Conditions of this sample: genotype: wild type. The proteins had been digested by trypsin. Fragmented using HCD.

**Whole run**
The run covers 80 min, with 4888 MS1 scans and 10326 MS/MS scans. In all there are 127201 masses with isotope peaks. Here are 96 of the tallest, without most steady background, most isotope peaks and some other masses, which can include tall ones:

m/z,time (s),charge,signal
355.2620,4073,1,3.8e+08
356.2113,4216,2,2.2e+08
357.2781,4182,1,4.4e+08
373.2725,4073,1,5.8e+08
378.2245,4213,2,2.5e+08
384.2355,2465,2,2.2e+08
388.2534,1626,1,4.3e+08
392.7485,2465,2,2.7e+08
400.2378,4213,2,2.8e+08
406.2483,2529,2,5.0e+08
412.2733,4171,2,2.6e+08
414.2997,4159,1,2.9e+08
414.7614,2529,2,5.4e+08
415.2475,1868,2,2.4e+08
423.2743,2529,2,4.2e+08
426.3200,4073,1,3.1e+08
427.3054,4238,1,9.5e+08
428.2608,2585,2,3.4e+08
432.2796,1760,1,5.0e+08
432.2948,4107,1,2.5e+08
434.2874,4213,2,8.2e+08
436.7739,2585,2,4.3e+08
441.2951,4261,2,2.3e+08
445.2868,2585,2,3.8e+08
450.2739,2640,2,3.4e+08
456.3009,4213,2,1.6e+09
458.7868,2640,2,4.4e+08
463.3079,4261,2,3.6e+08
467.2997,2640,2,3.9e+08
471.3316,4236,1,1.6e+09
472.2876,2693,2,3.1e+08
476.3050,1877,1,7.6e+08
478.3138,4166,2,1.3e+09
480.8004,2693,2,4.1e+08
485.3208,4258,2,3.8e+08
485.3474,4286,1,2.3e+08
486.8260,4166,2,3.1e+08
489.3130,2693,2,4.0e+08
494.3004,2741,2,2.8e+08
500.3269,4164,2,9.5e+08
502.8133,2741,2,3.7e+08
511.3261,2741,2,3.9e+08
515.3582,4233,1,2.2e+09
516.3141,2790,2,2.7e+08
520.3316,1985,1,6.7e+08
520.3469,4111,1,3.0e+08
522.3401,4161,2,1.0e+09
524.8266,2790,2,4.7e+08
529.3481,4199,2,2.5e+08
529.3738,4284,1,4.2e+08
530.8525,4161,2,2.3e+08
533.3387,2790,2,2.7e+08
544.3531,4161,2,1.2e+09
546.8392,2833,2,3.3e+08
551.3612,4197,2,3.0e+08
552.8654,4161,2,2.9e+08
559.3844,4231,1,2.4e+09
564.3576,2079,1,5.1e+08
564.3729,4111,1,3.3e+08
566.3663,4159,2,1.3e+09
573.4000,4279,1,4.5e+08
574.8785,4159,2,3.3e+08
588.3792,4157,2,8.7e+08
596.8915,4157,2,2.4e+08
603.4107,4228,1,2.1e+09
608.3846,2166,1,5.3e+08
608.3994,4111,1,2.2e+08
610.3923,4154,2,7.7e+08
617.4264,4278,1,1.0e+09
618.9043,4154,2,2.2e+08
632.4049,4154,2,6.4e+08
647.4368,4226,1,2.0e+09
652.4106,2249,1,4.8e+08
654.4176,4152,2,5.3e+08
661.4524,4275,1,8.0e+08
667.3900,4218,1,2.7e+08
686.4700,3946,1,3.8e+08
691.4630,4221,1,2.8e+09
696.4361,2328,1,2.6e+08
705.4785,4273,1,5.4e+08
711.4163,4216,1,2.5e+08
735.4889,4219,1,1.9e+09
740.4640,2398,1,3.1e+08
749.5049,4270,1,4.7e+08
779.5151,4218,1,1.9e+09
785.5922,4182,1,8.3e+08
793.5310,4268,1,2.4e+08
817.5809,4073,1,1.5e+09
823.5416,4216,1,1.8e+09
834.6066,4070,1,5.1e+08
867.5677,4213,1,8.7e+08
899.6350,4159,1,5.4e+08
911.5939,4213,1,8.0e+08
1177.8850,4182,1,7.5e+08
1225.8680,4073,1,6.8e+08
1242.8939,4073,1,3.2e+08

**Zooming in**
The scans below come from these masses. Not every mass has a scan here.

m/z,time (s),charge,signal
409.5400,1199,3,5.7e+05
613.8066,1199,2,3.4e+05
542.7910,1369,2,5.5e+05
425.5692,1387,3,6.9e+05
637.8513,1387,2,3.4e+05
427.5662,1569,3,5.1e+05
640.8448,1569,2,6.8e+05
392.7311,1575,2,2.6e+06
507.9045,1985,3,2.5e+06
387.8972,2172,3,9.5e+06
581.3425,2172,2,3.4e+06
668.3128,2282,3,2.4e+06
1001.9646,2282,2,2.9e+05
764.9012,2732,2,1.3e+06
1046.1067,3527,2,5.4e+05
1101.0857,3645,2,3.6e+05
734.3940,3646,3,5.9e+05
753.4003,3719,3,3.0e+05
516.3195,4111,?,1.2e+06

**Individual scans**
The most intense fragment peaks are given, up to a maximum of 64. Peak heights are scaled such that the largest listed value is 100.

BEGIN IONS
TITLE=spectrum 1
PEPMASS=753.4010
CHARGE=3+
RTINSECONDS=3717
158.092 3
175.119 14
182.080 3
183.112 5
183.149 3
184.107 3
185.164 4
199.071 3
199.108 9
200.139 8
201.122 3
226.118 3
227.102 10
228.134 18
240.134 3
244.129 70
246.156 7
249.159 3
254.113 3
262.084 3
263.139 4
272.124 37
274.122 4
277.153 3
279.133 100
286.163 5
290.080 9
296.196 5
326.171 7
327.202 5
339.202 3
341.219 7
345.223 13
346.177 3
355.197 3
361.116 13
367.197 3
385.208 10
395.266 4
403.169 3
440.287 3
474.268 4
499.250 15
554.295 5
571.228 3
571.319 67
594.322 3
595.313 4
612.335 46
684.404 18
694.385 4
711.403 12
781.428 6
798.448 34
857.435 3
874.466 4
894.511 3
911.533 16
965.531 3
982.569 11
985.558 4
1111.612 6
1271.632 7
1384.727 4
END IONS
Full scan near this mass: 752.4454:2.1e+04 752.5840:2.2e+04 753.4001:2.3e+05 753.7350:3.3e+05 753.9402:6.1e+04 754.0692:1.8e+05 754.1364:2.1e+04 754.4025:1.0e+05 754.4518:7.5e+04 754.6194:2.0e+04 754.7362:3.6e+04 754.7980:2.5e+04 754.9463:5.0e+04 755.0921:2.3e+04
Interpreted peaks:
y1-NH3: 158.092
y1: 175.119
int PE-CO: 199.108
int LN-CO: 200.139
int PE: 227.102
int LN: 228.134
a2: 244.129
y2: 246.156
int YL-CO: 249.159
b2-H2O: 254.113
int C[Carbamidomethyl]E-CO: 262.084
int VY: 263.139
b2: 272.124
int LC[Carbamidomethyl]: 274.122
int YL: 277.153
y5²⁺: 286.163
int C[Carbamidomethyl]E: 290.080
int PEV: 326.171
int VLN: 327.202
int LNL: 341.219
y3: 345.223
int C[Carbamidomethyl]EA: 361.116
b3-H2O: 367.197
b3: 385.208
int VLNL: 440.287
y4: 474.268
b4: 499.250
y5-NH3: 554.295
y5: 571.319
b5-H2O: 594.322
b5-NH3: 595.313
b5: 612.335
y6: 684.404
b6: 711.403
y7: 798.448
b7-NH3: 857.435
b7: 874.466
y8-NH3: 894.511
y8: 911.533
y9: 982.569
y10: 1111.612
y11: 1271.632
y12: 1384.727
Assignment: [Carbamidomethyl]-DVLNLVYLC[Carbamidomethyl]EALNLPEVAR - fair, 65%; or D[Carbamidomethyl]VLNLVYLC[Carbamidomethyl]EALNLPEVAR - speculative, 5%
Same sequence; the site is what is uncertain.

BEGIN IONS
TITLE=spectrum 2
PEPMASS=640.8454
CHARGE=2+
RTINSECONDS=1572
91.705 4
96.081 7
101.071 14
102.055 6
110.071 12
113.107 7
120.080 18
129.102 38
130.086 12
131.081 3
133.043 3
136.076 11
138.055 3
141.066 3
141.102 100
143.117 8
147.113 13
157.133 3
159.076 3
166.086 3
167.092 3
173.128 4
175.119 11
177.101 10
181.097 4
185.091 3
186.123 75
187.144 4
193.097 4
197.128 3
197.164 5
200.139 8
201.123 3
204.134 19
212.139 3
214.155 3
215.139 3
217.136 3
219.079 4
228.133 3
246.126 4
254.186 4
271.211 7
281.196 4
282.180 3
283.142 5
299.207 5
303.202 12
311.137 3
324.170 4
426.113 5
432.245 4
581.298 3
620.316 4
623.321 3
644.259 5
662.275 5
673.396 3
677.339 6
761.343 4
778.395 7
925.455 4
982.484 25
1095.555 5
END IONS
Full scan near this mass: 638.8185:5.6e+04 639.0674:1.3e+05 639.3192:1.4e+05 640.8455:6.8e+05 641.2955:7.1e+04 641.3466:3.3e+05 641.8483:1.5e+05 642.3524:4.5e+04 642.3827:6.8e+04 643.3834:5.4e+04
Interpreted peaks:
imm E: 102.055
imm F: 120.080
y1-H2O: 129.102
y1-NH3: 130.086
y1: 147.113
b1: 186.123
y2: 204.134
a2: 271.211
b2-H2O: 281.196
b2-NH3: 282.180
b2: 299.207
y3: 303.202
y4: 432.245
y7: 677.339
y8: 778.395
y9: 925.455
y10: 982.484
y11: 1095.555
Assignment: [Carbamidomethyl]-KIGFTGSTEVGK - good, 90%

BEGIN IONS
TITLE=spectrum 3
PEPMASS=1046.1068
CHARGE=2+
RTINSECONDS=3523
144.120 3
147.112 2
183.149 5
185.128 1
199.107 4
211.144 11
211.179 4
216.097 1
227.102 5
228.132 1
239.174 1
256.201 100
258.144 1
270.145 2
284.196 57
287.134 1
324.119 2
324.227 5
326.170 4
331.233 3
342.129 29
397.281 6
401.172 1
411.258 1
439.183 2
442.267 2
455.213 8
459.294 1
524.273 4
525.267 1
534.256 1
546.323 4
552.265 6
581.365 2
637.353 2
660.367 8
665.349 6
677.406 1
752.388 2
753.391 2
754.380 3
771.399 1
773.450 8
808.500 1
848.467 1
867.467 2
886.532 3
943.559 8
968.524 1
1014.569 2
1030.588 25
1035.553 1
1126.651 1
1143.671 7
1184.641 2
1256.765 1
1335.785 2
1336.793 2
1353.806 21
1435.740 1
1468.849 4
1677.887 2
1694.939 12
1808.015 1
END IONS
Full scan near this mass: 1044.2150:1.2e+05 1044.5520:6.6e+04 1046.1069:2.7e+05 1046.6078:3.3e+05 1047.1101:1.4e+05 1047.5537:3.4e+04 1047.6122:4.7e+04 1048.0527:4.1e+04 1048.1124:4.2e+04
Interpreted peaks:
y1: 147.112
int LP-CO: 183.149
int AL: 185.128
int PE-CO: 199.107
int LP: 211.144
int SQ: 216.097
int PE: 227.102
int LN: 228.132
a2: 256.201
int ISG: 258.144
b2: 284.196
int SQA: 287.134
int PED-H2O: 324.119
int LLP: 324.227
int DPL: 326.170
y3: 331.233
int PED: 342.129
b3: 397.281
int PLIS: 411.258
int PEDP: 439.183
y4-NH3: 442.267
int LPED: 455.213
y4: 459.294
y5: 546.323
int PEDPL: 552.265
int PLISGL: 581.365
y6: 660.367
int PEDPLI: 665.349
y13²⁺: 677.406
y7: 773.450
y8: 886.532
y9: 943.559
y10: 1030.588
y11-NH3: 1126.651
y11: 1143.671
y12: 1256.765
y13-H2O: 1335.785
y13-NH3: 1336.793
y13: 1353.806
y14: 1468.849
y16-NH3: 1677.887
y16: 1694.939
y17: 1808.015
Assignment: [Carbamidomethyl]-LLLPEDPLISGLLNSQALK - fair, 75%

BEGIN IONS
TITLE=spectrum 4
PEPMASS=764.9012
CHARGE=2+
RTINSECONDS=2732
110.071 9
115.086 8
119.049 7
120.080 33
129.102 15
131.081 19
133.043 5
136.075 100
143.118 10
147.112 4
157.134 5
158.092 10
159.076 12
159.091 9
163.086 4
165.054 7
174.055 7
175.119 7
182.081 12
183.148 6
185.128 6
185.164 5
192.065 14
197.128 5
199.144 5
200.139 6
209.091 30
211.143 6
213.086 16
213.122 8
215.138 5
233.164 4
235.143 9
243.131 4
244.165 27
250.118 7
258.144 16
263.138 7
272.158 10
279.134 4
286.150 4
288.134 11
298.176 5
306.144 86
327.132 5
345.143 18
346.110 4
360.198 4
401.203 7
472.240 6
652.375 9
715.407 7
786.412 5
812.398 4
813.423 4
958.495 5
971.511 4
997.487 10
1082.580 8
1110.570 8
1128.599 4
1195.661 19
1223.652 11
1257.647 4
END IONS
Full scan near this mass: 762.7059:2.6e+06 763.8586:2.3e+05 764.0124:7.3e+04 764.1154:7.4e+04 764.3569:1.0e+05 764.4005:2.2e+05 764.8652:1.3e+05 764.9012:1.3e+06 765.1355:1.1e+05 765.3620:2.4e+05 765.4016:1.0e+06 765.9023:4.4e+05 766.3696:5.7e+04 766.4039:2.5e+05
Interpreted peaks:
a1: 131.081
y1-NH3: 158.092
b1: 159.076
y1: 175.119
a2: 244.165
b2: 272.158
y3: 360.198
b3: 401.203
b4: 472.240
y6: 715.407
y8: 958.495
y10: 1128.599
y11: 1257.647
Assignment: [Carbamidomethyl]-TLEAVQDLLEQGR - fair, 70%

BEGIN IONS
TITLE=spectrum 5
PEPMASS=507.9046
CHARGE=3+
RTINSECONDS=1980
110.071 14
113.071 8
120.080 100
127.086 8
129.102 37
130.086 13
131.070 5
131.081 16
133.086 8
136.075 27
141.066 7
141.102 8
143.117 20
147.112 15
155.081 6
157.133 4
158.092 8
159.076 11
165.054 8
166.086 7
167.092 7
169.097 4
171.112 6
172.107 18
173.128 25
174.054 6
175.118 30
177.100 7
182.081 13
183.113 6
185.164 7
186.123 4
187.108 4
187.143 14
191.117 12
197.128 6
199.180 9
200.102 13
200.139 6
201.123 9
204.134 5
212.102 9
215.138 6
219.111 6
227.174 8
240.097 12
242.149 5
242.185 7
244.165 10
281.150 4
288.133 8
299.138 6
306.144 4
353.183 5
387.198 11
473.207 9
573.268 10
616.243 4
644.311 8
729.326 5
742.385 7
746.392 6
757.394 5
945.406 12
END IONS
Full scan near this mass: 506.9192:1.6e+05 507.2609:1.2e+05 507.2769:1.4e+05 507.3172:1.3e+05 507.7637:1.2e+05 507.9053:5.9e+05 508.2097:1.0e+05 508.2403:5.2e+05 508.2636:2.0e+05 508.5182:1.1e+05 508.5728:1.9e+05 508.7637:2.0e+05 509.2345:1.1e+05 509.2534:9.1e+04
Interpreted peaks:
imm H: 110.071
imm F: 120.080
y1-H2O: 129.102
y1-NH3: 130.086
a2: 131.081
b2-H2O: 141.066
y1: 147.112
b2: 159.076
b3-H2O: 288.133
b3: 306.144
y7²⁺: 473.207
y9²⁺: 573.268
y4: 616.243
y5: 729.326
y7: 945.406
Assignment: GTFASLSELH[Carbamidomethyl]C[Carbamidomethyl]DK - tentative, 60%; or GTFASLSELHC[Carbamidomethyl]D[Carbamidomethyl]K - speculative, 15%
Same sequence; the site is what is uncertain.

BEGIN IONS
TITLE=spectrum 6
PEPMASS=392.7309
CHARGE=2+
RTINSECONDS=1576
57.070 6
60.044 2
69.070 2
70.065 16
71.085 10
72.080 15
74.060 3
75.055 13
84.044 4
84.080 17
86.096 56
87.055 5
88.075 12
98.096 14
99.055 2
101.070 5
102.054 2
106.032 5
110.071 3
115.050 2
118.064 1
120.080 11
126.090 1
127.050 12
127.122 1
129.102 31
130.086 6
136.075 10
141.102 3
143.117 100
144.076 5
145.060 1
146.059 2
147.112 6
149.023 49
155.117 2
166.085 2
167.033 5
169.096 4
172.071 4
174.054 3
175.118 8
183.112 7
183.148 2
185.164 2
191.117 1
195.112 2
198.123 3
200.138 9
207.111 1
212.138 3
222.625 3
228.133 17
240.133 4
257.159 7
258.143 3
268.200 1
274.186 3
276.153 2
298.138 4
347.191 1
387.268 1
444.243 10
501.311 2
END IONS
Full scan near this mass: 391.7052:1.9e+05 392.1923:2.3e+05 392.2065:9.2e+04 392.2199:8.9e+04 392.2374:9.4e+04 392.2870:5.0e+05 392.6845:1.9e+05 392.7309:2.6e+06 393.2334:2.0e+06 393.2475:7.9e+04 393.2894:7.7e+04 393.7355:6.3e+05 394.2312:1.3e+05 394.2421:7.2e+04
Interpreted peaks:
imm P: 70.065
imm E-H2O: 84.044
imm K-NH3: 84.080
imm L/I: 86.096
imm E: 102.054
y1-H2O: 129.102
y1-NH3: 130.086
int PA-CO: 141.102
a1: 143.117
y1: 147.112
int PA: 169.096
a2: 200.138
y4²⁺: 222.625
b2: 228.133
y2-H2O: 258.143
y2: 276.153
int PAE: 298.138
y3: 347.191
y4: 444.243
Assignment: [Carbamidomethyl]-LGIPAEK - fair, 70%

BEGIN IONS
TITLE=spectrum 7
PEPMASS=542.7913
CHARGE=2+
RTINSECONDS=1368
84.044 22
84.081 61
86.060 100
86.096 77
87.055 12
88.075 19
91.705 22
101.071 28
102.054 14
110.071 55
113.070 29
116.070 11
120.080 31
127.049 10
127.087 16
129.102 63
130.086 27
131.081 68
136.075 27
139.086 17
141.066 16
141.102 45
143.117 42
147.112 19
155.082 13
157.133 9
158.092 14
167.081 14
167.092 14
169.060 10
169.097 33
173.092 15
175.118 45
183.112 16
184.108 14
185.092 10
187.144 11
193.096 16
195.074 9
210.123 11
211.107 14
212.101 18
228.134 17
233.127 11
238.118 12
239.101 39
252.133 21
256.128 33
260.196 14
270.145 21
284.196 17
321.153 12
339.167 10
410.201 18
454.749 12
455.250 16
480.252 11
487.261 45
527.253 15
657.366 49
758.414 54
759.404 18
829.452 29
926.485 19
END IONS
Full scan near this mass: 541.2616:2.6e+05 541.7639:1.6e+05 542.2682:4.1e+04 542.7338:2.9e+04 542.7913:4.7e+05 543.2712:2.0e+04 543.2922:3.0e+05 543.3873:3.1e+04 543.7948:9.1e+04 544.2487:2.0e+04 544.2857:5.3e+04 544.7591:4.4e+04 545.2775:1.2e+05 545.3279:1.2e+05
Interpreted peaks:
imm L/I: 86.096
imm N: 87.055
a1: 131.081
y1-NH3: 158.092
y1: 175.118
a2: 228.134
b2-H2O: 238.118
int PAT-H2O: 252.133
b2: 256.128
int PAT: 270.145
b4-H2O: 410.201
y9-H2O²⁺: 454.749
y4: 487.261
y5-NH3: 527.253
y6: 657.366
y7: 758.414
y8: 829.452
Assignment: [Carbamidomethyl]-TPATLGPNTR - fair, 70%

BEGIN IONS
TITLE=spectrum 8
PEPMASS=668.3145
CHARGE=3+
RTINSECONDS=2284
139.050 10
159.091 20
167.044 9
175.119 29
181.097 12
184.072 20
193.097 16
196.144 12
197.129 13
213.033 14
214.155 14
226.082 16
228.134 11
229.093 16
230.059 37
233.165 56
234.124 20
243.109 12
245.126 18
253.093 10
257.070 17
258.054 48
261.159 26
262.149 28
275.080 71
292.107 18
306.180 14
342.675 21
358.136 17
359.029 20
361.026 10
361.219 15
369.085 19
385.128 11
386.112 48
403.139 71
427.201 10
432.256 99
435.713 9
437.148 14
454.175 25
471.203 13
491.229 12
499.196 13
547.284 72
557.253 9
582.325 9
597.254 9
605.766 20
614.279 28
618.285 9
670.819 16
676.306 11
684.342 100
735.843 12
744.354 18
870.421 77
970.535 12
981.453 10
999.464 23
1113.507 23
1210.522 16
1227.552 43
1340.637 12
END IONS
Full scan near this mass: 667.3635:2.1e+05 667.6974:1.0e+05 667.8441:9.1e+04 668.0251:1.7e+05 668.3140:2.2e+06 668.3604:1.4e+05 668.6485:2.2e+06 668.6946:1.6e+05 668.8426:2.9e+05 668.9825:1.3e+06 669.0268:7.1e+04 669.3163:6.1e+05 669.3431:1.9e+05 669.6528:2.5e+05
Interpreted peaks:
imm W: 159.091
y1: 175.119
int IN: 228.134
int NN: 229.093
int IF-CO: 233.165
int NQ: 243.109
y2-NH3: 245.126
int HD: 253.093
b2-H2O: 257.070
b2-NH3: 258.054
int IF: 261.159
y2: 262.149
b2: 275.080
y6²⁺: 342.675
int NNE: 358.136
y3: 361.219
b3-H2O: 385.128
b3-NH3: 386.112
b3: 403.139
y7-NH3²⁺: 427.201
y4: 432.256
y7²⁺: 435.713
y8-H2O²⁺: 491.229
b4-NH3: 499.196
y5: 547.284
y9²⁺: 557.253
y10-NH3²⁺: 605.766
y10²⁺: 614.279
y11²⁺: 670.819
y6: 684.342
y12-NH3²⁺: 735.843
y12²⁺: 744.354
y7: 870.421
y8-H2O: 981.453
y8: 999.464
y9: 1113.507
y10-NH3: 1210.522
y10: 1227.552
y11: 1340.637
Assignment: C[Carbamidomethyl]NQIFINNEWHDAVSR - firm, 99%

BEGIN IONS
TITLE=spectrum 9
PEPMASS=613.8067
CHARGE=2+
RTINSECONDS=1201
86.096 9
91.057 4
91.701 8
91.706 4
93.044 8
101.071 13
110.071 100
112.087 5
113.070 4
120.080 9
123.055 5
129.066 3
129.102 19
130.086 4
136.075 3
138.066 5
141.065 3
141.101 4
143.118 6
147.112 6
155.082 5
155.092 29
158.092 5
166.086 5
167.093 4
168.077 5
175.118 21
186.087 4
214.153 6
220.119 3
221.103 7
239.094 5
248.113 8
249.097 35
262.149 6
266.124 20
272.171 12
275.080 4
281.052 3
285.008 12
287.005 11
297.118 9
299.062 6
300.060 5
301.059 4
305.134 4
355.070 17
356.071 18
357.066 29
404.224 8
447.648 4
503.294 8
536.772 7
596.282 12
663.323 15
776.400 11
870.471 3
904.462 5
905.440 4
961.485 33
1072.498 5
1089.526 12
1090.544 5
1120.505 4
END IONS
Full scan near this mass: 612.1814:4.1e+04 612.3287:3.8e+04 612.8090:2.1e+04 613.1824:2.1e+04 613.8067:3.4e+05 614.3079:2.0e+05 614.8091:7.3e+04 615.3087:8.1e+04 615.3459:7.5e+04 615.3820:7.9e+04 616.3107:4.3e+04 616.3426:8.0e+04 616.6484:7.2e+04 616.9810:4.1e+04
Interpreted peaks:
imm L/I: 86.096
imm Q: 101.071
imm H: 110.071
imm R-NH3: 112.087
y1-NH3: 158.092
y1: 175.118
int QG: 186.087
b2-H2O: 248.113
b2-NH3: 249.097
y2: 262.149
b2: 266.124
b3-H2O: 305.134
y4: 404.224
y5: 503.294
y6: 663.323
y7: 776.400
y8: 904.462
y9: 961.485
Assignment: HQGQIC[Carbamidomethyl]VAASR - firm, 99%

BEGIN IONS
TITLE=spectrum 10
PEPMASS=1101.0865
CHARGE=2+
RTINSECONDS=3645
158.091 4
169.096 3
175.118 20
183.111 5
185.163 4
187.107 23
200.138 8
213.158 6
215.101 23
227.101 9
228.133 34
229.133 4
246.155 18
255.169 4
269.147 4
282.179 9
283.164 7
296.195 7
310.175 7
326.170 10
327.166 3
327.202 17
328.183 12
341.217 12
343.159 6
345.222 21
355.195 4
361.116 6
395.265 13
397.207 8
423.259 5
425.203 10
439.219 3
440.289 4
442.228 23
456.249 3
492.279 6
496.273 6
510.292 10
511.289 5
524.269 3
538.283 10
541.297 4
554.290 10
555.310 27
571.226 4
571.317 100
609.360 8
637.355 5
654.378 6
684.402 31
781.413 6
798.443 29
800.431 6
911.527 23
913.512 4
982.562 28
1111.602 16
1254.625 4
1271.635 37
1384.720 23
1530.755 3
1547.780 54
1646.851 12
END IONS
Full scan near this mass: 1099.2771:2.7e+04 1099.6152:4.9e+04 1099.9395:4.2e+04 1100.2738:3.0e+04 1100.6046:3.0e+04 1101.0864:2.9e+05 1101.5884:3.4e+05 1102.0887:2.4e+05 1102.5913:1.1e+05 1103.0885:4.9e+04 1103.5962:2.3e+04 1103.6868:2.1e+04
Interpreted peaks:
y1-NH3: 158.091
y1: 175.118
int VL-CO: 185.163
a2: 187.107
int LN-CO: 200.138
int VL: 213.158
b2: 215.101
int PE: 227.101
int LN: 228.133
y2: 246.155
b3-H2O: 310.175
int PEV: 326.170
int VLN: 327.202
b3: 328.183
int LNL: 341.217
y3: 345.222
int C[Carbamidomethyl]EA: 361.116
int PEVA: 397.207
b4-NH3: 425.203
b4: 442.228
y4-H2O: 456.249
b5-NH3: 538.283
y5-NH3: 554.290
b5: 555.310
y5: 571.317
b6-NH3: 637.355
b6: 654.378
y6: 684.402
y7-NH3: 781.413
y7: 798.443
y8: 911.527
y9: 982.562
y10: 1111.602
y11: 1271.635
y12: 1384.720
y13-NH3: 1530.755
y13: 1547.780
y14: 1646.851
Assignment: DVLNLVYLC[Carbamidomethyl]EALNLPEVAR - firm, 99%

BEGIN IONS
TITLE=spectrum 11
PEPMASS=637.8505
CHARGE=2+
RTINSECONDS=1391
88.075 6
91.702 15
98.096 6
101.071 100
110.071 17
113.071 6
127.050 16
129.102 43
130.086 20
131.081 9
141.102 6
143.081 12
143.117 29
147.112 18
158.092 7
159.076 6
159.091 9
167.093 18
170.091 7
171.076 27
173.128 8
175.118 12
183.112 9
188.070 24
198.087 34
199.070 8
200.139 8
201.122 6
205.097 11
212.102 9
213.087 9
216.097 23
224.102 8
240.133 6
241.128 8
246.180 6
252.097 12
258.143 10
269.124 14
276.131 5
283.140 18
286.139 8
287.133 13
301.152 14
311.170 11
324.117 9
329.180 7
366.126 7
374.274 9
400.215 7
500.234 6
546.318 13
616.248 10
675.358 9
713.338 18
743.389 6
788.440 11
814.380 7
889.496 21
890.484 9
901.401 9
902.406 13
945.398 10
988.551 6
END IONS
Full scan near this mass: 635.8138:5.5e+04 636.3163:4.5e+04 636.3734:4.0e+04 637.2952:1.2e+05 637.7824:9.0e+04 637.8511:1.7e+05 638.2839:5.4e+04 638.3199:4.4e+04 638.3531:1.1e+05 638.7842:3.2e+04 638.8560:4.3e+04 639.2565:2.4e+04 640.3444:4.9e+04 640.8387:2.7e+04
Interpreted peaks:
imm Q: 101.071
y1-H2O: 129.102
y1-NH3: 130.086
a2: 131.081
y1: 147.112
b2: 159.076
y2: 246.180
b3-H2O: 269.124
b3: 287.133
y6-H2O²⁺: 329.180
y3: 374.274
y5: 546.318
y6: 675.358
y7: 788.440
y8: 889.496
y9: 988.551
Assignment: ASQVTLEGDKVK - firm, 99%

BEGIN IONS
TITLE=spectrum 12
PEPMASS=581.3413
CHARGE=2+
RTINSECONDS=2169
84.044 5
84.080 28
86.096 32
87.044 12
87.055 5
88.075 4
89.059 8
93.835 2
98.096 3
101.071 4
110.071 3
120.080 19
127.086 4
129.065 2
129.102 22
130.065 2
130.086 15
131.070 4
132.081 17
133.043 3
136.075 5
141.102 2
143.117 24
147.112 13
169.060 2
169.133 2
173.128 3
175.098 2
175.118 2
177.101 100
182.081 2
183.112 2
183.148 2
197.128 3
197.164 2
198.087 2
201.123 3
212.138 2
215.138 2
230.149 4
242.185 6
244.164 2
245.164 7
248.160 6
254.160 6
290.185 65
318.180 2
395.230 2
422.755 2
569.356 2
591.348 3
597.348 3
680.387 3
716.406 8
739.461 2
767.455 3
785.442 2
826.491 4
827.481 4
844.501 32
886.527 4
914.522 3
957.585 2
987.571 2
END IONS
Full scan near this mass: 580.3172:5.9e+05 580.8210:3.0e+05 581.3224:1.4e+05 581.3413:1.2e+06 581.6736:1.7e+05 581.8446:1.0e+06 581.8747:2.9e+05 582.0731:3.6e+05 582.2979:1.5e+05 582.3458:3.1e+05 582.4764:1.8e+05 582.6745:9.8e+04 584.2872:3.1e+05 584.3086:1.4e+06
Interpreted peaks:
imm K-NH3: 84.080
imm L/I: 86.096
imm F: 120.080
y1-H2O: 129.102
y1-NH3: 130.086
y1: 147.112
int PV-CO: 169.133
a1: 177.101
int PV: 197.128
y2-H2O: 230.149
y2: 248.160
int PR: 254.160
a2: 290.185
b2: 318.180
y3: 395.230
y7²⁺: 422.755
y5: 591.348
int PRPVF: 597.348
a6: 739.461
b6: 767.455
y7-H2O: 826.491
y7-NH3: 827.481
y7: 844.501
a7: 886.527
b7: 914.522
y8: 957.585
Assignment: [Carbamidomethyl]-FLPRPVFTK - good, 85%

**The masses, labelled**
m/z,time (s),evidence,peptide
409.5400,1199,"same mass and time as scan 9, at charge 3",HQGQIC[Carbamidomethyl]VAASR
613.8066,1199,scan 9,HQGQIC[Carbamidomethyl]VAASR
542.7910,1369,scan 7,[Carbamidomethyl]-TPATLGPNTR (uncertain)
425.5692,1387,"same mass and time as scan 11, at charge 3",ASQVTLEGDKVK
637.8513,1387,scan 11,ASQVTLEGDKVK
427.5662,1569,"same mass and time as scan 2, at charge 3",[Carbamidomethyl]-KIGFTGSTEVGK
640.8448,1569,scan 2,[Carbamidomethyl]-KIGFTGSTEVGK
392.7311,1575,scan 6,[Carbamidomethyl]-LGIPAEK (uncertain)
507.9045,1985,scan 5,GTFASLSELH[Carbamidomethyl]C[Carbamidomethyl]DK (uncertain)
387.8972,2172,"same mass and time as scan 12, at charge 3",[Carbamidomethyl]-FLPRPVFTK
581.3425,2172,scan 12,[Carbamidomethyl]-FLPRPVFTK
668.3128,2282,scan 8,C[Carbamidomethyl]NQIFINNEWHDAVSR
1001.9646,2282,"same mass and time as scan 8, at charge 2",C[Carbamidomethyl]NQIFINNEWHDAVSR
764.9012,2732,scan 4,[Carbamidomethyl]-TLEAVQDLLEQGR (uncertain)
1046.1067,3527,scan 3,[Carbamidomethyl]-LLLPEDPLISGLLNSQALK (uncertain)
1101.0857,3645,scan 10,DVLNLVYLC[Carbamidomethyl]EALNLPEVAR
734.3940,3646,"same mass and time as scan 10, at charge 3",DVLNLVYLC[Carbamidomethyl]EALNLPEVAR
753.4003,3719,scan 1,[Carbamidomethyl]-DVLNLVYLC[Carbamidomethyl]EALNLPEVAR (uncertain)
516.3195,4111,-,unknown